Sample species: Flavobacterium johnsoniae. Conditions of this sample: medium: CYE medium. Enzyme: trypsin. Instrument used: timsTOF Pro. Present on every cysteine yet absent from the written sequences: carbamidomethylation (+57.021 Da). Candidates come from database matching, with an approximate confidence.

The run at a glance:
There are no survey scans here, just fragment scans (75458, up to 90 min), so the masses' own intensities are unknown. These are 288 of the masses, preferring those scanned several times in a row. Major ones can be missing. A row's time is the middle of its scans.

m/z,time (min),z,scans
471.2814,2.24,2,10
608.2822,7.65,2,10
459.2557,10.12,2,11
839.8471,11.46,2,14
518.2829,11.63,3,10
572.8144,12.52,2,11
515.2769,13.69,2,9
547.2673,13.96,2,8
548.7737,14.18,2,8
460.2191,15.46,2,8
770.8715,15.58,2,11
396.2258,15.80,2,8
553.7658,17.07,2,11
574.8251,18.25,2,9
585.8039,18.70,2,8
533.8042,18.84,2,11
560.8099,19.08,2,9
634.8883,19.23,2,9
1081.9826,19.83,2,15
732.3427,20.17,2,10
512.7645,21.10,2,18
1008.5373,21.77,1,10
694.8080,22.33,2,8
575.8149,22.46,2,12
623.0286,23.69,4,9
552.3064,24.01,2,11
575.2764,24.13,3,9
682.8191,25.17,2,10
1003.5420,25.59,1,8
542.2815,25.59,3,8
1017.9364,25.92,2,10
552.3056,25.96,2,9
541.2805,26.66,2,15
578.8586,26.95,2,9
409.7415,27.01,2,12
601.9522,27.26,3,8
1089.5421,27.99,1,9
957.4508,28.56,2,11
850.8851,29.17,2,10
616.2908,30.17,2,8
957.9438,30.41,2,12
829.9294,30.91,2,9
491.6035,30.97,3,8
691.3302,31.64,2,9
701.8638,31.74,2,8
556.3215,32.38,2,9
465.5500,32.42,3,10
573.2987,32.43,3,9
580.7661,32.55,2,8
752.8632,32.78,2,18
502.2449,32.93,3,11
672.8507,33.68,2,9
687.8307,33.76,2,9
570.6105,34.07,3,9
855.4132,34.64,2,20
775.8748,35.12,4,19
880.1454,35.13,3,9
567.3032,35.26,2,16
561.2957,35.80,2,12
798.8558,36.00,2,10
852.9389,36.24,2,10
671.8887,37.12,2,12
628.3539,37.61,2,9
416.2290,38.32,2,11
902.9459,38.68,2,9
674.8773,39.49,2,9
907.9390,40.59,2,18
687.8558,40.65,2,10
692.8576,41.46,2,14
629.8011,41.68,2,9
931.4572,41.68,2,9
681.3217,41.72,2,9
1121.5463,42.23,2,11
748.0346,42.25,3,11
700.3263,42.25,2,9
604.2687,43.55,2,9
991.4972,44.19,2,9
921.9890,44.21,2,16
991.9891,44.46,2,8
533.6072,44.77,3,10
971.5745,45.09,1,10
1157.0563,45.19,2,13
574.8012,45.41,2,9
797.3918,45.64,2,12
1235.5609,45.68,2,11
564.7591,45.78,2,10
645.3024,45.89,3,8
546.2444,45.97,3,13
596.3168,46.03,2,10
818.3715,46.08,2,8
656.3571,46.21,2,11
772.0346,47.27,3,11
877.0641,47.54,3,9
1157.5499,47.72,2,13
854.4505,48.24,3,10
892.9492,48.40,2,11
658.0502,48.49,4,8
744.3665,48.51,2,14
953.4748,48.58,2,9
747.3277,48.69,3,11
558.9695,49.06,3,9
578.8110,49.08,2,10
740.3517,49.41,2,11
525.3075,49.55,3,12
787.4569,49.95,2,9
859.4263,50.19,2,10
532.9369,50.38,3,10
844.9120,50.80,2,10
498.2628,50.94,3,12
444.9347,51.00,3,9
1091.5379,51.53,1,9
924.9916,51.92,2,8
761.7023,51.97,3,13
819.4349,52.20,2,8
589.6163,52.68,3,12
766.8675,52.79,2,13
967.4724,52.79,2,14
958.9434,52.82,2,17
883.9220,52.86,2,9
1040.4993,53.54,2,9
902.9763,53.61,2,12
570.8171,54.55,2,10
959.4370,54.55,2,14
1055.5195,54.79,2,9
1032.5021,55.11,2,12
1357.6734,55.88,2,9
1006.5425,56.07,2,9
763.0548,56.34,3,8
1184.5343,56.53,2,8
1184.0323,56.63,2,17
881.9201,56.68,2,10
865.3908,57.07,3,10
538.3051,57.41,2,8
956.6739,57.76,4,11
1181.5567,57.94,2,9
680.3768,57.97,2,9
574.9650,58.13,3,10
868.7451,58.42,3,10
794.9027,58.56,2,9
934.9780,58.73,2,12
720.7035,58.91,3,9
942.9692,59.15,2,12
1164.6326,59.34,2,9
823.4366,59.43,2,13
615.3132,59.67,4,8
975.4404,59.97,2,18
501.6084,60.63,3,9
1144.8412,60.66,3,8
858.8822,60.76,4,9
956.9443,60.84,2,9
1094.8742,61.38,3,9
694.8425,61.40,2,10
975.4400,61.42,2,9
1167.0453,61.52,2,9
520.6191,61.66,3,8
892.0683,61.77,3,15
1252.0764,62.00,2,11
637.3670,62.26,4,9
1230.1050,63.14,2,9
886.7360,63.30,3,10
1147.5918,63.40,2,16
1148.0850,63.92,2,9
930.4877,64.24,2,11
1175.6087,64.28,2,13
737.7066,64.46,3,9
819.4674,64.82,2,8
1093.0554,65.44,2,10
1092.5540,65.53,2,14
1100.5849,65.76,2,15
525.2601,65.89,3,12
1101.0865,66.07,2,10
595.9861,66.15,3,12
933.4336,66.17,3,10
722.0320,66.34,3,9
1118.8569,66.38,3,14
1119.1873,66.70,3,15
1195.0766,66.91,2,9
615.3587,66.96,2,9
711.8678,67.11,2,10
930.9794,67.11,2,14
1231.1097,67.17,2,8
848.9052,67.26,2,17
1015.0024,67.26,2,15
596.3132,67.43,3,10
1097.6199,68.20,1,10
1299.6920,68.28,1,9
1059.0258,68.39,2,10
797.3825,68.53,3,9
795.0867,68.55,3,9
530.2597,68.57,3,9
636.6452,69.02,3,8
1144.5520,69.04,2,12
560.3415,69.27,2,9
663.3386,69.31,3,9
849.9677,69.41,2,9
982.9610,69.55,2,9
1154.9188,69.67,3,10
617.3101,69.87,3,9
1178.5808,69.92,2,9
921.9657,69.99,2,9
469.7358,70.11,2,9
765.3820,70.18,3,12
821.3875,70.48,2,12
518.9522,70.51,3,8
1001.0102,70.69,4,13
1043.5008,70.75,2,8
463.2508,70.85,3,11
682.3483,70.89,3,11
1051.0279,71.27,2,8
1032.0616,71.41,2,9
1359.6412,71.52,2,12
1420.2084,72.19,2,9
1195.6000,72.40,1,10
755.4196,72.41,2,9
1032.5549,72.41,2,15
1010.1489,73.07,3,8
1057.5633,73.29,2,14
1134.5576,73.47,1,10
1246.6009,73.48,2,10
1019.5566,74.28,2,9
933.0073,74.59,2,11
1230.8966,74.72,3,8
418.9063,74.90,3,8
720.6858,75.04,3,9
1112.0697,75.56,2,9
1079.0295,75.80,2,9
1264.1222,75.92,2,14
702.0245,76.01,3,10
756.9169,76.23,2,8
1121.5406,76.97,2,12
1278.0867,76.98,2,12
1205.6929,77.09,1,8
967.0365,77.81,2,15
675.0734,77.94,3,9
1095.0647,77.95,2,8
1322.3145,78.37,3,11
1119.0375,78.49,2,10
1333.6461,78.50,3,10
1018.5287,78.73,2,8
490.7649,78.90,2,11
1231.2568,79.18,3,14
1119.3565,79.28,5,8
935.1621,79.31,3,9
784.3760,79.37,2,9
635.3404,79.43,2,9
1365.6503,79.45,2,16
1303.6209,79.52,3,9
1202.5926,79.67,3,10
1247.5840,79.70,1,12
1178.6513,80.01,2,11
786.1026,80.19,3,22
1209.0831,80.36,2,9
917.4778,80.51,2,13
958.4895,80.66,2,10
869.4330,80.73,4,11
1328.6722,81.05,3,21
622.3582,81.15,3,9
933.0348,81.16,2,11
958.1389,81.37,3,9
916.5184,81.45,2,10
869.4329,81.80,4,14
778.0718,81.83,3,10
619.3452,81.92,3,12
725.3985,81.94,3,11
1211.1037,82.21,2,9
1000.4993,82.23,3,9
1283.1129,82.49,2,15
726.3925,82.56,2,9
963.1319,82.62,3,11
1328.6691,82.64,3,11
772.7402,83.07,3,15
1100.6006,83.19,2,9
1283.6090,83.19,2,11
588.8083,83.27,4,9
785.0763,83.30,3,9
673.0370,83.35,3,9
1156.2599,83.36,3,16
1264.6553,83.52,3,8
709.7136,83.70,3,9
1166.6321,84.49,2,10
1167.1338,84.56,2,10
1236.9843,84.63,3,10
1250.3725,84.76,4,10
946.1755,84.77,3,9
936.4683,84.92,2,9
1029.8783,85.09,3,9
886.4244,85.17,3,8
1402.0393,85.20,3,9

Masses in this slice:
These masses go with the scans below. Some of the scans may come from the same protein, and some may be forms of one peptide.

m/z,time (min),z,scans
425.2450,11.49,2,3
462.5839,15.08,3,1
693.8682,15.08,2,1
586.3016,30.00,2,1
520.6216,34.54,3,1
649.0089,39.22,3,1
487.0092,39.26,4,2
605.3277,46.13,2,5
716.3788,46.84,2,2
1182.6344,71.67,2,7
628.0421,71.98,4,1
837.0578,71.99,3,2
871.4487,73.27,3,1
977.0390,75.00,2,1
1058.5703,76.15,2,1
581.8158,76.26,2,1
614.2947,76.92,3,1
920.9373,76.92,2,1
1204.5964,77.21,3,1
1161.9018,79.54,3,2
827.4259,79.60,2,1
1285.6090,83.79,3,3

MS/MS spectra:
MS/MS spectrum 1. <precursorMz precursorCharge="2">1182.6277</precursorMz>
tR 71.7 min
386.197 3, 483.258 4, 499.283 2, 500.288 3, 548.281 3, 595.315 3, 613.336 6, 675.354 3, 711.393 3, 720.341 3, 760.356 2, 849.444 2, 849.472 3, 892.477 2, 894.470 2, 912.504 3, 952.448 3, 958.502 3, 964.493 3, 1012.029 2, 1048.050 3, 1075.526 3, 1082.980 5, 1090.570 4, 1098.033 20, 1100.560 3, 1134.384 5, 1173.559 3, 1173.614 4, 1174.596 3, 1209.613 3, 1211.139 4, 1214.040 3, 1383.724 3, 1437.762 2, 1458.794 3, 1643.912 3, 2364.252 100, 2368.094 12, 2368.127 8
Suggested sequence: LASLNNPSIAPIVAGNLGN[Deamidated]GQNTK - very weak / LASLNNPSIAPIVAGNLGNGQN[Deamidated]TK - very weak / LASLNNPSIAPIVAGN[Deamidated]LGNGQNTK - very weak
Explained peaks, assuming the first:
386.197 3 [none], 483.258 4 [none], 499.283 2 [b5], 500.288 3 [none], 548.281 3 [none], 595.315 3 [b6-H2O], 613.336 6 [b6], 675.354 3 [none], 711.393 3 [none], 720.341 3 [none], 760.356 2 [none], 849.444 2 [none], 849.472 3 [none], 892.477 2 [b9-H2O], 894.470 2 [none], 912.504 3 [none], 952.448 3 [none], 958.502 3 [none], 964.493 3 [b10-NH3], 1012.029 2 [none], 1048.050 3 [none], 1075.526 3 [none], 1082.980 5 [none], 1090.570 4 [y22^2], 1098.033 20 [none], 1100.560 3 [none], 1134.384 5 [none], 1173.559 3 [none], 1173.614 4 [p-H2O^2], 1174.596 3 [none], 1209.613 3 [none], 1211.139 4 [none], 1214.040 3 [none], 1383.724 3 [y14], 1437.762 2 [none], 1458.794 3 [none], 1643.912 3 [none], 2364.252 100 [p], 2368.094 12 [none], 2368.127 8 [none]

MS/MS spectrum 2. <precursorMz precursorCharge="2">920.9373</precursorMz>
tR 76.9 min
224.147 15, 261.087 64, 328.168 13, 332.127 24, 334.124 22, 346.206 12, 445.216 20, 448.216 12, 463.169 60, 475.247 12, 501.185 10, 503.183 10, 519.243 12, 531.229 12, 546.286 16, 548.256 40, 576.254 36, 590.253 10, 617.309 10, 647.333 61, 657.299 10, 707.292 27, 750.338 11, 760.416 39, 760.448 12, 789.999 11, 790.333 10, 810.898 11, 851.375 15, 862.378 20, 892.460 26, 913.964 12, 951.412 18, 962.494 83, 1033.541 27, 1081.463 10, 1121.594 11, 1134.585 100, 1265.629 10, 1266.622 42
Suggested sequence: AMEMIMTAAMITAEQAK - very strong
Explained peaks:
224.147 15 [none], 261.087 64 [none], 328.168 13 [none], 332.127 24 [b3], 334.124 22 [none], 346.206 12 [y3], 445.216 20 [none], 448.216 12 [none], 463.169 60 [b4], 475.247 12 [y4], 501.185 10 [none], 503.183 10 [none], 519.243 12 [none], 531.229 12 [none], 546.286 16 [y5], 548.256 40 [a5], 576.254 36 [b5], 590.253 10 [none], 617.309 10 [none], 647.333 61 [y6], 657.299 10 [none], 707.292 27 [b6], 750.338 11 [none], 760.416 39 [y7], 760.448 12 [none], 789.999 11 [none], 790.333 10 [b7-H2O], 810.898 11 [y15-H2O^2], 851.375 15 [none], 862.378 20 [none], 892.460 26 [none], 913.964 12 [none], 951.412 18 [none], 962.494 83 [y9], 1033.541 27 [y10], 1081.463 10 [b10], 1121.594 11 [none], 1134.585 100 [y11], 1265.629 10 [y12], 1266.622 42 [none]

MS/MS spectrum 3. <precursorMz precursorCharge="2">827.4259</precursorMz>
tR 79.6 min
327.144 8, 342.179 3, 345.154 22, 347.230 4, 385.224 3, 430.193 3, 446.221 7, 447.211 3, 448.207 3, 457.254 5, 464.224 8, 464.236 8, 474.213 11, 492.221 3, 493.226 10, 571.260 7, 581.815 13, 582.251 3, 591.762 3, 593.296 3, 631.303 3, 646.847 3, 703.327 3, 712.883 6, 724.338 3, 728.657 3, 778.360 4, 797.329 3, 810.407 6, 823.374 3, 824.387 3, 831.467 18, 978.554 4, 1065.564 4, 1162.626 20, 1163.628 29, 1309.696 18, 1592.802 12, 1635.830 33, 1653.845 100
Suggested sequence: WGTFPSFGAGWIVTK - strong
Explained peaks:
327.144 8 [b3-H2O], 342.179 3 [none], 345.154 22 [b3], 347.230 4 [y3], 385.224 3 [none], 430.193 3 [none], 446.221 7 [none], 447.211 3 [none], 448.207 3 [none], 457.254 5 [none], 464.224 8 [none], 464.236 8 [none], 474.213 11 [b4-H2O], 492.221 3 [b4], 493.226 10 [none], 571.260 7 [b5-H2O], 581.815 13 [y11^2], 582.251 3 [none], 591.762 3 [none], 593.296 3 [none], 631.303 3 [none], 646.847 3 [y12-NH3^2], 703.327 3 [none], 712.883 6 [none], 724.338 3 [none], 728.657 3 [none], 778.360 4 [none], 797.329 3 [none], 810.407 6 [none], 823.374 3 [b7], 824.387 3 [none], 831.467 18 [y8], 978.554 4 [y9], 1065.564 4 [y10], 1162.626 20 [y11], 1163.628 29 [y11 iso1], 1309.696 18 [y12], 1592.802 12 [none], 1635.830 33 [none], 1653.845 100 [p]

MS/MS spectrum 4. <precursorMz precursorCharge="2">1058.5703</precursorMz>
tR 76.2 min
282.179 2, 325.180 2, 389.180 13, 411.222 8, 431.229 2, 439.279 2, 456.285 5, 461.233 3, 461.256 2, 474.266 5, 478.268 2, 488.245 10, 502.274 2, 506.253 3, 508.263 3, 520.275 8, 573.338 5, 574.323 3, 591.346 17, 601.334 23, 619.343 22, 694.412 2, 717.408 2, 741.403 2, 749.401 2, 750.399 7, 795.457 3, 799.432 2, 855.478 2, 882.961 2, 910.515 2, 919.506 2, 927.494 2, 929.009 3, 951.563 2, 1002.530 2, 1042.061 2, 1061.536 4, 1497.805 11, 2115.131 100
Suggested sequence: YVGSVLPTANYGVTLGLTYK - strong
Explained peaks:
282.179 2 [none], 325.180 2 [none], 389.180 13 [b4-H2O], 411.222 8 [y3], 431.229 2 [none], 439.279 2 [none], 456.285 5 [none], 461.233 3 [none], 461.256 2 [none], 474.266 5 [none], 478.268 2 [a5], 488.245 10 [b5-H2O], 502.274 2 [none], 506.253 3 [b5], 508.263 3 [none], 520.275 8 [none], 573.338 5 [none], 574.323 3 [none], 591.346 17 [a6], 601.334 23 [b6-H2O], 619.343 22 [b6], 694.412 2 [y6], 717.408 2 [none], 741.403 2 [none], 749.401 2 [y14^2], 750.399 7 [none], 795.457 3 [y7], 799.432 2 [b8-H2O], 855.478 2 [y16^2], 882.961 2 [none], 910.515 2 [none], 919.506 2 [none], 927.494 2 [y18^2], 929.009 3 [none], 951.563 2 [y9], 1002.530 2 [b10], 1042.061 2 [none], 1061.536 4 [none], 1497.805 11 [y14], 2115.131 100 [none]

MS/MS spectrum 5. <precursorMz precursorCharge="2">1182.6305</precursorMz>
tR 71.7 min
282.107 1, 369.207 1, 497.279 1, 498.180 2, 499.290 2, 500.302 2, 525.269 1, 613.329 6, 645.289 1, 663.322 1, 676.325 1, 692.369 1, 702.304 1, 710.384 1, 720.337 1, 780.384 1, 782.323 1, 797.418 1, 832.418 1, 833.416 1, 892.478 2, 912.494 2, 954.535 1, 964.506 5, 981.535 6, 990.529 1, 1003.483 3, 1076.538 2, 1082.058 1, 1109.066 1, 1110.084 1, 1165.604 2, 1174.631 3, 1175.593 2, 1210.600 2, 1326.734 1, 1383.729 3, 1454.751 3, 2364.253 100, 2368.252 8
Suggested sequence: LASLNNPSIAPIVAGNLGN[Deamidated]GQNTK - very weak / LASLNNPSIAPIVAGNLGNGQN[Deamidated]TK - very weak / LASLNNPSIAPIVAGNLGNGQ[Deamidated]NTK - very weak
Explained peaks, assuming the first:
282.107 1 [none], 369.207 1 [none], 497.279 1 [none], 498.180 2 [none], 499.290 2 [b5], 500.302 2 [none], 525.269 1 [none], 613.329 6 [b6], 645.289 1 [y6-NH3], 663.322 1 [none], 676.325 1 [none], 692.369 1 [y14^2], 702.304 1 [y7-NH3], 710.384 1 [b7], 720.337 1 [none], 780.384 1 [b8-NH3], 782.323 1 [none], 797.418 1 [b8], 832.418 1 [y8], 833.416 1 [none], 892.478 2 [none], 912.494 2 [none], 954.535 1 [none], 964.506 5 [b10-NH3], 981.535 6 [b10], 990.529 1 [none], 1003.483 3 [y10], 1076.538 2 [none], 1082.058 1 [y22-NH3^2], 1109.066 1 [none], 1110.084 1 [none], 1165.604 2 [none], 1174.631 3 [none], 1175.593 2 [none], 1210.600 2 [none], 1326.734 1 [none], 1383.729 3 [y14], 1454.751 3 [y15], 2364.253 100 [p], 2368.252 8 [none]

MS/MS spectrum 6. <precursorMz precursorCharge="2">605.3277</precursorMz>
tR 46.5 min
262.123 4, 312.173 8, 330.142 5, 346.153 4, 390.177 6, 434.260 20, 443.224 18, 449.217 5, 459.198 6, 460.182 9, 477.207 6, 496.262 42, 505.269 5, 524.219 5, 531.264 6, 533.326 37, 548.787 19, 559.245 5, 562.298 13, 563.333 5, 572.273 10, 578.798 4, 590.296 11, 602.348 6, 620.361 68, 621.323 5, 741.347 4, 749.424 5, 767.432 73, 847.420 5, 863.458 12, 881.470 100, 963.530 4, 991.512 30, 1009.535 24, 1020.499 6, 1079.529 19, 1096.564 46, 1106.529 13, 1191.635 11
Suggested sequence: LSQNFSVSSIK - very strong
Explained peaks:
262.123 4 [none], 312.173 8 [none], 330.142 5 [SQN internal], 346.153 4 [none], 390.177 6 [QNF internal], 434.260 20 [y4], 443.224 18 [b4], 449.217 5 [none], 459.198 6 [none], 460.182 9 [none], 477.207 6 [SQNF internal], 496.262 42 [y9-H2O^2], 505.269 5 [y9^2], 524.219 5 [none], 531.264 6 [none], 533.326 37 [y5], 548.787 19 [y10^2], 559.245 5 [none], 562.298 13 [a5], 563.333 5 [none], 572.273 10 [b5-H2O], 578.798 4 [none], 590.296 11 [b5], 602.348 6 [y6-H2O], 620.361 68 [y6], 621.323 5 [none], 741.347 4 [none], 749.424 5 [y7-H2O], 767.432 73 [y7], 847.420 5 [none], 863.458 12 [y8-H2O], 881.470 100 [y8], 963.530 4 [none], 991.512 30 [y9-H2O], 1009.535 24 [y9], 1020.499 6 [none], 1079.529 19 [y10-NH3], 1096.564 46 [y10], 1106.529 13 [none], 1191.635 11 [none]

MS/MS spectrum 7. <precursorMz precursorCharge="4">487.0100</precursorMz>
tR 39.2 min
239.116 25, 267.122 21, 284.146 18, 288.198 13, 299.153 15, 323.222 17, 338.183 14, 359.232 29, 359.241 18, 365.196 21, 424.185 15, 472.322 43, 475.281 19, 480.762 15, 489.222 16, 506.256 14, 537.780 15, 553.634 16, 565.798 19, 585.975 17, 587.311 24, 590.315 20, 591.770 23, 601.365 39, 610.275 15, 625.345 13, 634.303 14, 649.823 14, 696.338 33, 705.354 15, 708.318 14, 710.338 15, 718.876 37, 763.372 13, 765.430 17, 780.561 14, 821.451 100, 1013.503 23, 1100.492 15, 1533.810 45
Suggested sequence: TATHVGEVSNKGYEIALR - strong
Explained peaks:
239.116 25 [none], 267.122 21 [none], 284.146 18 [b6^2], 288.198 13 [y2], 299.153 15 [none], 323.222 17 [none], 338.183 14 [THV internal], 359.232 29 [none], 359.241 18 [y3], 365.196 21 [none], 424.185 15 [none], 472.322 43 [y4], 475.281 19 [y8^2], 480.762 15 [none], 489.222 16 [none], 506.256 14 [none], 537.780 15 [none], 553.634 16 [none], 565.798 19 [none], 585.975 17 [none], 587.311 24 [none], 590.315 20 [none], 591.770 23 [none], 601.365 39 [y5], 610.275 15 [none], 625.345 13 [y11^2], 634.303 14 [none], 649.823 14 [none], 696.338 33 [b7], 705.354 15 [none], 708.318 14 [none], 710.338 15 [none], 718.876 37 [none], 763.372 13 [none], 765.430 17 [none], 780.561 14 [none], 821.451 100 [y7], 1013.503 23 [none], 1100.492 15 [none], 1533.810 45 [none]

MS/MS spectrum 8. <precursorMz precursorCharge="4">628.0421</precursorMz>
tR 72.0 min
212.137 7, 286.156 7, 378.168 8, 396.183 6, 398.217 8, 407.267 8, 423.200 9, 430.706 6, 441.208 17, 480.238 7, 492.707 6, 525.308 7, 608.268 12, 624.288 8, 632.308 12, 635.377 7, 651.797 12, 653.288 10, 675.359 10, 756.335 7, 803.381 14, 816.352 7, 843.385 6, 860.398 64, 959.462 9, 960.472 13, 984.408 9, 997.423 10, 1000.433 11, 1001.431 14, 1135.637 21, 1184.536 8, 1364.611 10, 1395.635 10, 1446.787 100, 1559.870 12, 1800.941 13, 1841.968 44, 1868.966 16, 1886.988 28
Suggested sequence: WDDKINDNLSYWVGGNFSHNK - strong
Explained peaks:
212.137 7 [none], 286.156 7 [none], 378.168 8 [b6-NH3^2], 396.183 6 [none], 398.217 8 [y3], 407.267 8 [none], 423.200 9 [none], 430.706 6 [y8^2], 441.208 17 [none], 480.238 7 [y9^2], 492.707 6 [b8-NH3^2], 525.308 7 [none], 608.268 12 [none], 624.288 8 [none], 632.308 12 [y5], 635.377 7 [none], 651.797 12 [none], 653.288 10 [none], 675.359 10 [none], 756.335 7 [none], 803.381 14 [y7], 816.352 7 [none], 843.385 6 [y8-NH3], 860.398 64 [y8], 959.462 9 [y9], 960.472 13 [none], 984.408 9 [b8-NH3], 997.423 10 [none], 1000.433 11 [none], 1001.431 14 [b8], 1135.637 21 [none], 1184.536 8 [b10-NH3], 1364.611 10 [b11], 1395.635 10 [y12], 1446.787 100 [none], 1559.870 12 [none], 1800.941 13 [none], 1841.968 44 [none], 1868.966 16 [none], 1886.988 28 [none]

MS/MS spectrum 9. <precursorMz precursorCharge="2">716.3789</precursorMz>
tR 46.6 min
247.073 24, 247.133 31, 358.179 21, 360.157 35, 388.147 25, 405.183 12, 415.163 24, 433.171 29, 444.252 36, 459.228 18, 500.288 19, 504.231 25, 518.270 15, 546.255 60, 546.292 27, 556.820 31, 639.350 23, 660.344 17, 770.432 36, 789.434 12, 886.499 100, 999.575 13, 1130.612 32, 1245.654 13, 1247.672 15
Suggested sequence: SVDMLPLNADKTK - strong
Explained peaks:
247.073 24 [DM internal], 247.133 31 [none], 358.179 21 [none], 360.157 35 [DML internal], 388.147 25 [none], 405.183 12 [none], 415.163 24 [b4-H2O], 433.171 29 [b4], 444.252 36 [none], 459.228 18 [none], 500.288 19 [y9^2], 504.231 25 [none], 518.270 15 [none], 546.255 60 [b5], 546.292 27 [none], 556.820 31 [none], 639.350 23 [none], 660.344 17 [none], 770.432 36 [none], 789.434 12 [y7], 886.499 100 [y8], 999.575 13 [y9], 1130.612 32 [y10], 1245.654 13 [y11], 1247.672 15 [none]

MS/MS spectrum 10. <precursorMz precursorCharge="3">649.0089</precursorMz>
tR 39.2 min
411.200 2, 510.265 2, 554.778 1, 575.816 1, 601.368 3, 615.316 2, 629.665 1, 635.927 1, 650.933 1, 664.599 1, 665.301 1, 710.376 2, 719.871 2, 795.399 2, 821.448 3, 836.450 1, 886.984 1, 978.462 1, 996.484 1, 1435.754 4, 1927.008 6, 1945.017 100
Suggested sequence: TATHVGEVSNKGYEIALR - strong
Explained peaks:
411.200 2 [b4], 510.265 2 [b5], 554.778 1 [none], 575.816 1 [y10^2], 601.368 3 [y5], 615.316 2 [none], 629.665 1 [none], 635.927 1 [none], 650.933 1 [none], 664.599 1 [none], 665.301 1 [none], 710.376 2 [none], 719.871 2 [none], 795.399 2 [b8], 821.448 3 [y7], 836.450 1 [y15^2], 886.984 1 [y16^2], 978.462 1 [b10-H2O], 996.484 1 [b10], 1435.754 4 [y13], 1927.008 6 [none], 1945.017 100 [p]

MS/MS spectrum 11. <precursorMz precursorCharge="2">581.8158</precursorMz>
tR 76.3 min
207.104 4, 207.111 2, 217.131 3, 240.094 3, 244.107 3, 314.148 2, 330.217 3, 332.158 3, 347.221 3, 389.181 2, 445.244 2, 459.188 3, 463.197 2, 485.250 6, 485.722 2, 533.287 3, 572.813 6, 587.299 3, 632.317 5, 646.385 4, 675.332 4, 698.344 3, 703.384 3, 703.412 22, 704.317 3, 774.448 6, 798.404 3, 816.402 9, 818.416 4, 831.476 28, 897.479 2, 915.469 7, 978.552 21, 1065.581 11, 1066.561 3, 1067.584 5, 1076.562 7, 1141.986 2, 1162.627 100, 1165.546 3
Relative to scan 3, the neutral mass is about 491.22 Da lighter. Recurring here: that scan's y8, y9 and y10. Moved by the same mass: that scan's b7 to 332.158 (b3 here).
Suggested sequence: PSFGAGWIVTK - very strong
Explained peaks:
207.104 4 [none], 207.111 2 [none], 217.131 3 [none], 240.094 3 [none], 244.107 3 [GW internal], 314.148 2 [b3-H2O], 330.217 3 [none], 332.158 3 [b3], 347.221 3 [none], 389.181 2 [b4], 445.244 2 [none], 459.188 3 [none], 463.197 2 [none], 485.250 6 [none], 485.722 2 [none], 533.287 3 [y10^2], 572.813 6 [p-H2O^2], 587.299 3 [none], 632.317 5 [none], 646.385 4 [y5], 675.332 4 [none], 698.344 3 [none], 703.384 3 [none], 703.412 22 [y6], 704.317 3 [none], 774.448 6 [y7], 798.404 3 [b8-H2O], 816.402 9 [b8], 818.416 4 [none], 831.476 28 [y8], 897.479 2 [none], 915.469 7 [b9], 978.552 21 [y9], 1065.581 11 [y10], 1066.561 3 [none], 1067.584 5 [none], 1076.562 7 [none], 1141.986 2 [none], 1162.627 100 [p], 1165.546 3 [none]

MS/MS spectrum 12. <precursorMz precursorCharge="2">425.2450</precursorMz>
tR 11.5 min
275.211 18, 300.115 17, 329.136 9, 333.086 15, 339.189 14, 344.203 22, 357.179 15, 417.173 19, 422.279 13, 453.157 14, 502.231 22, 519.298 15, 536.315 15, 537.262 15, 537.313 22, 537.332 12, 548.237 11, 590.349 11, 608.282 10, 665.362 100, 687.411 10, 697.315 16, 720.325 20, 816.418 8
Suggested sequence: ALENFKK - strong
Explained peaks:
275.211 18 [y2], 300.115 17 [none], 329.136 9 [none], 333.086 15 [none], 339.189 14 [none], 344.203 22 [none], 357.179 15 [LEN internal], 417.173 19 [none], 422.279 13 [y3], 453.157 14 [none], 502.231 22 [none], 519.298 15 [y4-NH3], 536.315 15 [y4], 537.262 15 [none], 537.313 22 [none], 537.332 12 [none], 548.237 11 [none], 590.349 11 [none], 608.282 10 [none], 665.362 100 [y5], 687.411 10 [none], 697.315 16 [none], 720.325 20 [none], 816.418 8 [none]

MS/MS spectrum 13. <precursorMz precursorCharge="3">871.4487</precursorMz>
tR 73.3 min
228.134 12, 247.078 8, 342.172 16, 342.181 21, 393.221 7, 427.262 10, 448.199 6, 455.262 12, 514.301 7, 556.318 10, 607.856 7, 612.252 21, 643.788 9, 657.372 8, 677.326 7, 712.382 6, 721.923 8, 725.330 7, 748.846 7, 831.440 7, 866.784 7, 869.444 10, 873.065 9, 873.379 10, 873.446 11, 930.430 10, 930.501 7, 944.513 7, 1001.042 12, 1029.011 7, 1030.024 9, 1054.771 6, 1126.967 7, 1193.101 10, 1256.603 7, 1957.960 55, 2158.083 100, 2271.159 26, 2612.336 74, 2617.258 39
Suggested sequence: INNITVGYKLPLNENGFINYCR - strong
Explained peaks:
228.134 12 [b2], 247.078 8 [none], 342.172 16 [none], 342.181 21 [b3], 393.221 7 [none], 427.262 10 [none], 448.199 6 [none], 455.262 12 [b4], 514.301 7 [none], 556.318 10 [b5], 607.856 7 [none], 612.252 21 [y4], 643.788 9 [y10^2], 657.372 8 [none], 677.326 7 [none], 712.382 6 [none], 721.923 8 [none], 725.330 7 [y5], 748.846 7 [y12^2], 831.440 7 [none], 866.784 7 [none], 869.444 10 [y14^2], 873.065 9 [none], 873.379 10 [none], 873.446 11 [none], 930.430 10 [none], 930.501 7 [none], 944.513 7 [b17^2], 1001.042 12 [b18^2], 1029.011 7 [y17^2], 1030.024 9 [none], 1054.771 6 [none], 1126.967 7 [none], 1193.101 10 [y20^2], 1256.603 7 [none], 1957.960 55 [y16], 2158.083 100 [y18], 2271.159 26 [y19], 2612.336 74 [p], 2617.258 39 [none]

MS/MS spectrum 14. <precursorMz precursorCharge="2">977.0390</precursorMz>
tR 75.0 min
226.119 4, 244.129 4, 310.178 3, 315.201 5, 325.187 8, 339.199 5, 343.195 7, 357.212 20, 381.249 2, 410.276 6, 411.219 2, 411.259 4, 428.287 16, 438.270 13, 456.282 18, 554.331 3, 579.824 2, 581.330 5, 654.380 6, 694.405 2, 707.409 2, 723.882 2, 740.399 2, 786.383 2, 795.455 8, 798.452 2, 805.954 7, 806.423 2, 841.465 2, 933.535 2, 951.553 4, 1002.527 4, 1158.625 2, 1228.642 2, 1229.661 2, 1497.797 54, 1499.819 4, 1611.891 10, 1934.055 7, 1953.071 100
Against scan 4, the neutral mass is about 163.06 Da lighter. Shared peaks include that scan's y3, y6, y7, y9 and y14. Moved by the same mass: that scan's b5 to 343.195 (b4 here), b6 to 456.282 (b5 here).
Suggested sequence: VGSVLPTANYGVTLGLTYK - very strong
Explained peaks:
226.119 4 [b3-H2O], 244.129 4 [b3], 310.178 3 [y2], 315.201 5 [a4], 325.187 8 [b4-H2O], 339.199 5 [none], 343.195 7 [b4], 357.212 20 [GSVL internal], 381.249 2 [none], 410.276 6 [none], 411.219 2 [y3], 411.259 4 [VLPT internal], 428.287 16 [a5], 438.270 13 [b5-H2O], 456.282 18 [b5], 554.331 3 [none], 579.824 2 [none], 581.330 5 [y5], 654.380 6 [b7], 694.405 2 [y6], 707.409 2 [b8-H2O], 723.882 2 [none], 740.399 2 [y14-H2O^2], 786.383 2 [none], 795.455 8 [y7], 798.452 2 [none], 805.954 7 [y15^2], 806.423 2 [none], 841.465 2 [none], 933.535 2 [y9-H2O], 951.553 4 [y9], 1002.527 4 [b10], 1158.625 2 [b12], 1228.642 2 [y11], 1229.661 2 [none], 1497.797 54 [y14], 1499.819 4 [none], 1611.891 10 [none], 1934.055 7 [none], 1953.071 100 [p]

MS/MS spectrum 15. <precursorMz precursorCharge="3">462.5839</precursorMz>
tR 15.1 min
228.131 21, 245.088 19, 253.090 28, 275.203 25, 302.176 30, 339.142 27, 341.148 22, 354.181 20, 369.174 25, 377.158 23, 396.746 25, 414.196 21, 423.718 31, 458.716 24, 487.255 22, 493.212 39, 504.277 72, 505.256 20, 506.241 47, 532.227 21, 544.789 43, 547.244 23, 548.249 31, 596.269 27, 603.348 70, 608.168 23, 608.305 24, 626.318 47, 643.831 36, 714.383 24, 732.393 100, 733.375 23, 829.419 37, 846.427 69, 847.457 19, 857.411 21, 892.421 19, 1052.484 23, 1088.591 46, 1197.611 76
Suggested sequence: VAQGALNEVNDKK - very strong
Explained peaks:
228.131 21 [none], 245.088 19 [none], 253.090 28 [none], 275.203 25 [y2], 302.176 30 [y5^2], 339.142 27 [none], 341.148 22 [none], 354.181 20 [none], 369.174 25 [none], 377.158 23 [none], 396.746 25 [none], 414.196 21 [none], 423.718 31 [y7^2], 458.716 24 [none], 487.255 22 [y4-NH3], 493.212 39 [none], 504.277 72 [y4], 505.256 20 [none], 506.241 47 [none], 532.227 21 [none], 544.789 43 [none], 547.244 23 [none], 548.249 31 [none], 596.269 27 [none], 603.348 70 [y5], 608.168 23 [none], 608.305 24 [none], 626.318 47 [none], 643.831 36 [y12^2], 714.383 24 [y6-H2O], 732.393 100 [y6], 733.375 23 [none], 829.419 37 [y7-NH3], 846.427 69 [y7], 847.457 19 [none], 857.411 21 [none], 892.421 19 [none], 1052.484 23 [none], 1088.591 46 [none], 1197.611 76 [y11-H2O]

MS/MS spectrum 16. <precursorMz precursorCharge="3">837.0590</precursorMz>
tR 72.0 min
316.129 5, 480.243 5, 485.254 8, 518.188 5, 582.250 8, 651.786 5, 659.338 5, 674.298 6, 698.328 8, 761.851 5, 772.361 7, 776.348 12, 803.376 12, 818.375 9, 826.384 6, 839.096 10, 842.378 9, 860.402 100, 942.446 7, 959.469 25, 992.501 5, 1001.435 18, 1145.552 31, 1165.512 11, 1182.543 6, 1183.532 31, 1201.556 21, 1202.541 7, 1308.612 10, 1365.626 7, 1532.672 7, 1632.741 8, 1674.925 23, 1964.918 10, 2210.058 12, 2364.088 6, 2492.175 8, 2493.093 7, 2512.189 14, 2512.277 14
The same neutral mass as scan 8, at another charge and at about the same time. The peaks in common include that scan's b8, y7, y8, y9 and y9^2.
Suggested sequence: WDDKINDNLSYWVGGNFSHNK - very strong
Explained peaks:
316.129 5 [none], 480.243 5 [y9^2], 485.254 8 [y4], 518.188 5 [none], 582.250 8 [none], 651.786 5 [none], 659.338 5 [none], 674.298 6 [b11-NH3^2], 698.328 8 [y12^2], 761.851 5 [none], 772.361 7 [b6], 776.348 12 [none], 803.376 12 [y7], 818.375 9 [none], 826.384 6 [none], 839.096 10 [none], 842.378 9 [y8-H2O], 860.402 100 [y8], 942.446 7 [y9-NH3], 959.469 25 [y9], 992.501 5 [none], 1001.435 18 [b8], 1145.552 31 [y10], 1165.512 11 [none], 1182.543 6 [none], 1183.532 31 [b10-H2O], 1201.556 21 [b10], 1202.541 7 [none], 1308.612 10 [y11], 1365.626 7 [none], 1532.672 7 [b12-H2O], 1632.741 8 [b13-NH3], 1674.925 23 [none], 1964.918 10 [y17], 2210.058 12 [none], 2364.088 6 [none], 2492.175 8 [none], 2493.093 7 [none], 2512.189 14 [none], 2512.277 14 [none]

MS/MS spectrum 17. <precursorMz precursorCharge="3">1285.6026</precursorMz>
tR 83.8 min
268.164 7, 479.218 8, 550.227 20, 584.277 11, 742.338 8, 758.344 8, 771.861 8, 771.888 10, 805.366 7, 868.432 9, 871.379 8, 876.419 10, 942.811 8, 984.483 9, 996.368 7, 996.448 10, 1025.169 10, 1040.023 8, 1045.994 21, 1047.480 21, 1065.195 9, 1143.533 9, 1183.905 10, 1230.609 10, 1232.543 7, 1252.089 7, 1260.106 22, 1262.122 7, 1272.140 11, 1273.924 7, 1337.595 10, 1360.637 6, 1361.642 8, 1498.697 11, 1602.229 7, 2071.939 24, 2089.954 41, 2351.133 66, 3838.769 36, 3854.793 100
Suggested sequence: DFWTPTNTTASNPAPFNQVPVASTYYLESADFFR - strong
Explained peaks:
268.164 7 [PVA internal], 479.218 8 [none], 550.227 20 [b4], 584.277 11 [y4], 742.338 8 [y6], 758.344 8 [none], 771.861 8 [none], 771.888 10 [none], 805.366 7 [none], 868.432 9 [none], 871.379 8 [y7], 876.419 10 [none], 942.811 8 [none], 984.483 9 [y8], 996.368 7 [none], 996.448 10 [none], 1025.169 10 [none], 1040.023 8 [none], 1045.994 21 [none], 1047.480 21 [none], 1065.195 9 [none], 1143.533 9 [none], 1183.905 10 [none], 1230.609 10 [none], 1232.543 7 [none], 1252.089 7 [none], 1260.106 22 [y22^2], 1262.122 7 [none], 1272.140 11 [none], 1273.924 7 [none], 1337.595 10 [none], 1360.637 6 [y24^2], 1361.642 8 [none], 1498.697 11 [y12], 1602.229 7 [none], 2071.939 24 [b19-H2O], 2089.954 41 [b19], 2351.133 66 [y20], 3838.769 36 [none], 3854.793 100 [p]

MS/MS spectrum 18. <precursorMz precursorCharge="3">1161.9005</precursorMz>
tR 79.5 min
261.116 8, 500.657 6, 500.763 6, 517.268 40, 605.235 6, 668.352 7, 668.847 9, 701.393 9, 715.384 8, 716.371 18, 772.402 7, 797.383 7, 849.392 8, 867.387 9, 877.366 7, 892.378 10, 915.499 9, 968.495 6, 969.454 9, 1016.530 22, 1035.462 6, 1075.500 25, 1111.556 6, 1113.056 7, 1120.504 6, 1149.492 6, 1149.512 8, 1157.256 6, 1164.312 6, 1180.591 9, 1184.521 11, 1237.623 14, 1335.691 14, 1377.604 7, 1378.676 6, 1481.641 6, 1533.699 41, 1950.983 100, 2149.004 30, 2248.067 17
Suggested sequence: NVEANSNYWALDGVPYAANVVGYTDVALNQQK - strong
Explained peaks:
261.116 8 [none], 500.657 6 [none], 500.763 6 [none], 517.268 40 [y4], 605.235 6 [none], 668.352 7 [y12^2], 668.847 9 [y12^2 iso1], 701.393 9 [y6], 715.384 8 [none], 716.371 18 [none], 772.402 7 [none], 797.383 7 [none], 849.392 8 [none], 867.387 9 [none], 877.366 7 [none], 892.378 10 [b8], 915.499 9 [y8], 968.495 6 [none], 969.454 9 [none], 1016.530 22 [y9], 1035.462 6 [none], 1075.500 25 [none], 1111.556 6 [y21^2], 1113.056 7 [none], 1120.504 6 [none], 1149.492 6 [b10], 1149.512 8 [none], 1157.256 6 [none], 1164.312 6 [none], 1180.591 9 [none], 1184.521 11 [none], 1237.623 14 [none], 1335.691 14 [y12], 1377.604 7 [b12], 1378.676 6 [none], 1481.641 6 [none], 1533.699 41 [b14], 1950.983 100 [y18], 2149.004 30 [b20], 2248.067 17 [b21]

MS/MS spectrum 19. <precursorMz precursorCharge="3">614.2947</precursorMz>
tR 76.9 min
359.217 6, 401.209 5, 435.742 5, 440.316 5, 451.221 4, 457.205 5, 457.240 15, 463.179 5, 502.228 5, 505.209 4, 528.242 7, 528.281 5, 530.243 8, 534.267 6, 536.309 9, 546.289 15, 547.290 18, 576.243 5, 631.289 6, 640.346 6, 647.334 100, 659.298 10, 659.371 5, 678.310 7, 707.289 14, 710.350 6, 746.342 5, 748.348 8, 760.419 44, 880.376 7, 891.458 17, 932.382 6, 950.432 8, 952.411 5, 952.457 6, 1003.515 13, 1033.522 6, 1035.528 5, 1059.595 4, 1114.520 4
The same neutral mass as scan 2, in a different charge state and at about the same time. Shared peaks include scan 2's b5, b6, y5, y6, y7 and y10.
Suggested sequence: AMEMIMTAAMITAEQAK - strong
Explained peaks:
359.217 6 [none], 401.209 5 [none], 435.742 5 [none], 440.316 5 [none], 451.221 4 [none], 457.205 5 [none], 457.240 15 [y4-H2O], 463.179 5 [none], 502.228 5 [none], 505.209 4 [none], 528.242 7 [none], 528.281 5 [y5-H2O], 530.243 8 [none], 534.267 6 [none], 536.309 9 [none], 546.289 15 [y5], 547.290 18 [none], 576.243 5 [b5], 631.289 6 [none], 640.346 6 [none], 647.334 100 [y6], 659.298 10 [none], 659.371 5 [none], 678.310 7 [none], 707.289 14 [b6], 710.350 6 [none], 746.342 5 [none], 748.348 8 [none], 760.419 44 [y7], 880.376 7 [none], 891.458 17 [y8], 932.382 6 [none], 950.432 8 [none], 952.411 5 [none], 952.457 6 [none], 1003.515 13 [none], 1033.522 6 [y10], 1035.528 5 [none], 1059.595 4 [none], 1114.520 4 [none]

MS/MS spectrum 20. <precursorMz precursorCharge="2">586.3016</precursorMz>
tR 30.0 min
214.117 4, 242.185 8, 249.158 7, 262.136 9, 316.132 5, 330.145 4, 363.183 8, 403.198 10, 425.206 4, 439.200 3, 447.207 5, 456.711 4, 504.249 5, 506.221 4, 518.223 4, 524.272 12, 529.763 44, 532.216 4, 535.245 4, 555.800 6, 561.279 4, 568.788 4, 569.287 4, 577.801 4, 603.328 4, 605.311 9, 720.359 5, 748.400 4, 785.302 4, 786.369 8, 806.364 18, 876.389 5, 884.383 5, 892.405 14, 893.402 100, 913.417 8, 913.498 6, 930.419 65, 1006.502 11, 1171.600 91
Suggested sequence: LKGSFDVYDK - very strong
Explained peaks:
214.117 4 [none], 242.185 8 [b2], 249.158 7 [none], 262.136 9 [y2], 316.132 5 [none], 330.145 4 [none], 363.183 8 [none], 403.198 10 [none], 425.206 4 [y3], 439.200 3 [none], 447.207 5 [none], 456.711 4 [y8-H2O^2], 504.249 5 [b9-H2O^2], 506.221 4 [none], 518.223 4 [none], 524.272 12 [y4], 529.763 44 [y9^2], 532.216 4 [none], 535.245 4 [none], 555.800 6 [none], 561.279 4 [none], 568.788 4 [none], 569.287 4 [none], 577.801 4 [p-NH3^2], 603.328 4 [none], 605.311 9 [none], 720.359 5 [none], 748.400 4 [none], 785.302 4 [none], 786.369 8 [y6], 806.364 18 [none], 876.389 5 [none], 884.383 5 [none], 892.405 14 [none], 893.402 100 [none], 913.417 8 [none], 913.498 6 [none], 930.419 65 [y8], 1006.502 11 [none], 1171.600 91 [p]

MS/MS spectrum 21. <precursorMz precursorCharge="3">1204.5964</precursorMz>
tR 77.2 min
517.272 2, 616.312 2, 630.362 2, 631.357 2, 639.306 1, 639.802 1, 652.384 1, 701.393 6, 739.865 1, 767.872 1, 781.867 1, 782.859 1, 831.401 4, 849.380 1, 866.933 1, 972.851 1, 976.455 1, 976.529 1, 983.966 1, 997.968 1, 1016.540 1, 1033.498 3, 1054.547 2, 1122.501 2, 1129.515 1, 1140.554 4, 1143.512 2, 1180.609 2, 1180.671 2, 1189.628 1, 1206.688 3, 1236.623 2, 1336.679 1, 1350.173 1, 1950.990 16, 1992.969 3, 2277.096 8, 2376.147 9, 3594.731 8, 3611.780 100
Against scan 18, the neutral mass is about 128.09 Da heavier. Recurring here: scan 18's y4, y6, y9 and y18. Moved by the same mass: that scan's b20 to 2277.096 (b21 here), b21 to 2376.147 (b22 here).
Suggested sequence: KNVEANSNYWALDGVPYAANVVGYTDVALNQQK - strong
Explained peaks:
517.272 2 [y4], 616.312 2 [PYAANV internal], 630.362 2 [y5], 631.357 2 [none], 639.306 1 [b11^2], 639.802 1 [b11^2 iso1], 652.384 1 [none], 701.393 6 [y6], 739.865 1 [none], 767.872 1 [none], 781.867 1 [b14^2], 782.859 1 [none], 831.401 4 [b15^2], 849.380 1 [none], 866.933 1 [none], 972.851 1 [none], 976.455 1 [none], 976.529 1 [none], 983.966 1 [none], 997.968 1 [none], 1016.540 1 [y9], 1033.498 3 [none], 1054.547 2 [none], 1122.501 2 [none], 1129.515 1 [none], 1140.554 4 [none], 1143.512 2 [none], 1180.609 2 [none], 1180.671 2 [none], 1189.628 1 [none], 1206.688 3 [none], 1236.623 2 [y11], 1336.679 1 [none], 1350.173 1 [none], 1950.990 16 [y18], 1992.969 3 [b18], 2277.096 8 [b21], 2376.147 9 [b22], 3594.731 8 [none], 3611.780 100 [p]

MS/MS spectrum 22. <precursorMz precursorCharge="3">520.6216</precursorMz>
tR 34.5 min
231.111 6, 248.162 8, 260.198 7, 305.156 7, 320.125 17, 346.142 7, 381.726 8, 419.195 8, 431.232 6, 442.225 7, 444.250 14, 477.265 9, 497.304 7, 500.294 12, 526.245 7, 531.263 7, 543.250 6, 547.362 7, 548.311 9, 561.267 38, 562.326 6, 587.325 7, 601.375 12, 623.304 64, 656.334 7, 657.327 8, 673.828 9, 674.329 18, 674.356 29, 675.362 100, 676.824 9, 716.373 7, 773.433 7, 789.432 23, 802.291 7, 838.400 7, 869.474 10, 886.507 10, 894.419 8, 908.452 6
Against scan 9, the neutral mass is about 128.10 Da heavier. Shared peaks include that scan's y7, y8 and y9^2. Moved by the same mass: scan 9's b4 to 561.267 (b5 here), b5 to 674.356 (b6 here).
Suggested sequence: KSVDMLPLNADKTK - strong
Explained peaks:
231.111 6 [none], 248.162 8 [y2], 260.198 7 [none], 305.156 7 [none], 320.125 17 [none], 346.142 7 [VDM internal], 381.726 8 [none], 419.195 8 [none], 431.232 6 [none], 442.225 7 [none], 444.250 14 [none], 477.265 9 [none], 497.304 7 [none], 500.294 12 [y9^2], 526.245 7 [none], 531.263 7 [none], 543.250 6 [b5-H2O], 547.362 7 [none], 548.311 9 [none], 561.267 38 [b5], 562.326 6 [y5], 587.325 7 [none], 601.375 12 [none], 623.304 64 [none], 656.334 7 [b6-H2O], 657.327 8 [b6-NH3], 673.828 9 [none], 674.329 18 [none], 674.356 29 [b6], 675.362 100 [none], 676.824 9 [none], 716.373 7 [y13^2], 773.433 7 [none], 789.432 23 [y7], 802.291 7 [none], 838.400 7 [none], 869.474 10 [y8-NH3], 886.507 10 [y8], 894.419 8 [none], 908.452 6 [none]
Likely also present: FGDVPYTDK [z=2] - b3 320.125, b4 419.195, y5 623.304, y8 894.419

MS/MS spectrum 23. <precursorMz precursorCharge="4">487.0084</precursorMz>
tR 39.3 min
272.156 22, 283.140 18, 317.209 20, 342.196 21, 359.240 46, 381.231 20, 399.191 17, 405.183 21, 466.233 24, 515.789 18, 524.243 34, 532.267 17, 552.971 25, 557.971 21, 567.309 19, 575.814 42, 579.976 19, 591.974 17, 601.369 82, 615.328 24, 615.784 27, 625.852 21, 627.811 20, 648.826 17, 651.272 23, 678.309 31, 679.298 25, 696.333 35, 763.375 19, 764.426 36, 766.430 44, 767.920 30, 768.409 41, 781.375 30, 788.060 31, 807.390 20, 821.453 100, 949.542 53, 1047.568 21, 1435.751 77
The same neutral mass as scan 10, in a different charge state and at about the same time. Recurring here: that scan's y5, y7, y10^2 and y13.
Suggested sequence: TATHVGEVSNKGYEIALR - very strong
Explained peaks:
272.156 22 [none], 283.140 18 [none], 317.209 20 [none], 342.196 21 [none], 359.240 46 [y3], 381.231 20 [none], 399.191 17 [none], 405.183 21 [none], 466.233 24 [none], 515.789 18 [none], 524.243 34 [none], 532.267 17 [none], 552.971 25 [none], 557.971 21 [y15^3], 567.309 19 [y10-NH3^2], 575.814 42 [y10^2], 579.976 19 [none], 591.974 17 [none], 601.369 82 [y5], 615.328 24 [y17^3], 615.784 27 [none], 625.852 21 [none], 627.811 20 [none], 648.826 17 [none], 651.272 23 [none], 678.309 31 [b7-H2O], 679.298 25 [none], 696.333 35 [b7], 763.375 19 [none], 764.426 36 [y6], 766.430 44 [none], 767.920 30 [y14^2], 768.409 41 [none], 781.375 30 [none], 788.060 31 [none], 807.390 20 [none], 821.453 100 [y7], 949.542 53 [y8], 1047.568 21 [none], 1435.751 77 [y13]

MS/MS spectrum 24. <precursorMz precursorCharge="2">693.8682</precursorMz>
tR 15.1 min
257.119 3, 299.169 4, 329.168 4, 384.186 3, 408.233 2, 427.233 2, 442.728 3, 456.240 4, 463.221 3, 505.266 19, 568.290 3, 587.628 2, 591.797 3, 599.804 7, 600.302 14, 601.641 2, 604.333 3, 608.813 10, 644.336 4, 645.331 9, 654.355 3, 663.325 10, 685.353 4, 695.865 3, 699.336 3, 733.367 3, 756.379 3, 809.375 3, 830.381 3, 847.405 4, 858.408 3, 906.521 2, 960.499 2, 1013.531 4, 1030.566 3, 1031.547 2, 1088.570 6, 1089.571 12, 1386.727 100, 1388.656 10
Compared with scan 15, the neutral mass is about 0.99 Da heavier. Shifted by that mass, divided by the ion's charge: scan 15's y4 to 505.266, y5 to 604.333, y7 to 847.405, y12^2 to 644.336.
Suggested sequence: VAQGALNEVN[Deamidated]DKK - strong
Explained peaks:
257.119 3 [none], 299.169 4 [b3], 329.168 4 [none], 384.186 3 [none], 408.233 2 [none], 427.233 2 [b5], 442.728 3 [none], 456.240 4 [none], 463.221 3 [none], 505.266 19 [y4], 568.290 3 [none], 587.628 2 [none], 591.797 3 [none], 599.804 7 [y11-H2O^2], 600.302 14 [y11-NH3^2], 601.641 2 [none], 604.333 3 [y5], 608.813 10 [y11^2], 644.336 4 [y12^2], 645.331 9 [none], 654.355 3 [b7], 663.325 10 [none], 685.353 4 [p-NH3^2], 695.865 3 [none], 699.336 3 [none], 733.367 3 [y6], 756.379 3 [none], 809.375 3 [none], 830.381 3 [y7-NH3], 847.405 4 [y7], 858.408 3 [none], 906.521 2 [none], 960.499 2 [y8], 1013.531 4 [y9-H2O], 1030.566 3 [none], 1031.547 2 [y9], 1088.570 6 [y10], 1089.571 12 [none], 1386.727 100 [p], 1388.656 10 [none]

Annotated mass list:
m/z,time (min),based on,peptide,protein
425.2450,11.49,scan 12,ALENFKK,Putative hemolysin (A0A1M5LBY7)
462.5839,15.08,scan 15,VAQGALNEVNDKK,SusC-like TonB-dependent receptor (A5FE36)
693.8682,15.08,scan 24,VAQGALNEVN[Deamidated]DKK,SusC-like TonB-dependent receptor (A5FE36)
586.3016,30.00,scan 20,LKGSFDVYDK,SusC-like TonB-dependent receptor (A5FE36)
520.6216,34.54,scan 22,KSVDMLPLNADKTK,Putative hemolysin (A0A1M5LBY7)
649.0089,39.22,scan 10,TATHVGEVSNKGYEIALR,SusC-like TonB-dependent receptor (A5FE36)
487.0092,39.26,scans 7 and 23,TATHVGEVSNKGYEIALR,SusC-like TonB-dependent receptor (A5FE36)
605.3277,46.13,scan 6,LSQNFSVSSIK,SusC-like TonB-dependent receptor (A5FE36)
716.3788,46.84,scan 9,SVDMLPLNADKTK,Putative hemolysin (A0A1M5LBY7)
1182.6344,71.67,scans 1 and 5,LASLNNPSIAPIVAGNLGN[Deamidated]GQNTK (only a guess),"SusC-like TonB-dependent receptor (A5FE36), if the peptide is right"
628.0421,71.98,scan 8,WDDKINDNLSYWVGGNFSHNK,SusC-like TonB-dependent receptor (A5FE36)
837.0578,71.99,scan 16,WDDKINDNLSYWVGGNFSHNK,SusC-like TonB-dependent receptor (A5FE36)
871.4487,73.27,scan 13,INNITVGYKLPLNENGFINYCR,SusC-like TonB-dependent receptor (A5FE36)
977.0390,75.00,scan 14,VGSVLPTANYGVTLGLTYK,SusC-like TonB-dependent receptor (A5FE36)
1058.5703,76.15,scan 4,YVGSVLPTANYGVTLGLTYK,SusC-like TonB-dependent receptor (A5FE36)
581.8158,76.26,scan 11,PSFGAGWIVTK,SusC-like TonB-dependent receptor (A5FE36)
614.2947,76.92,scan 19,AMEMIMTAAMITAEQAK,Enoyl-CoA hydratase/isomerase (A5FLF7)
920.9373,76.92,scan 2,AMEMIMTAAMITAEQAK,Enoyl-CoA hydratase/isomerase (A5FLF7)
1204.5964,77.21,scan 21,KNVEANSNYWALDGVPYAANVVGYTDVALNQQK,SusC-like TonB-dependent receptor (A5FE36)
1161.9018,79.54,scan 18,NVEANSNYWALDGVPYAANVVGYTDVALNQQK,SusC-like TonB-dependent receptor (A5FE36)
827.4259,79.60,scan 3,WGTFPSFGAGWIVTK,SusC-like TonB-dependent receptor (A5FE36)
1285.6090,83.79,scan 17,DFWTPTNTTASNPAPFNQVPVASTYYLESADFFR,SusC-like TonB-dependent receptor (A5FE36)

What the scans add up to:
- Scans 3, 4, 6, 7, 8, 10, 11, 13, 14, 15, 16, 17, 18, 20, 21, 23 and 24: 13 peptides of SusC-like TonB-dependent receptor (Fjoh_3525, A5FE36). These scans cover residues 342-352, 529-561, 597-611, 690-699, 720-758, 823-855 and 892-947 of its 1000 residues. Scans 1 and 5 may belong here too.
- Scans 9, 12 and 22: 3 peptides of Putative hemolysin (SAMN05444388_103410, A0A1M5LBY7). These scans cover residues 202-215 and 277-283 of its 407 residues.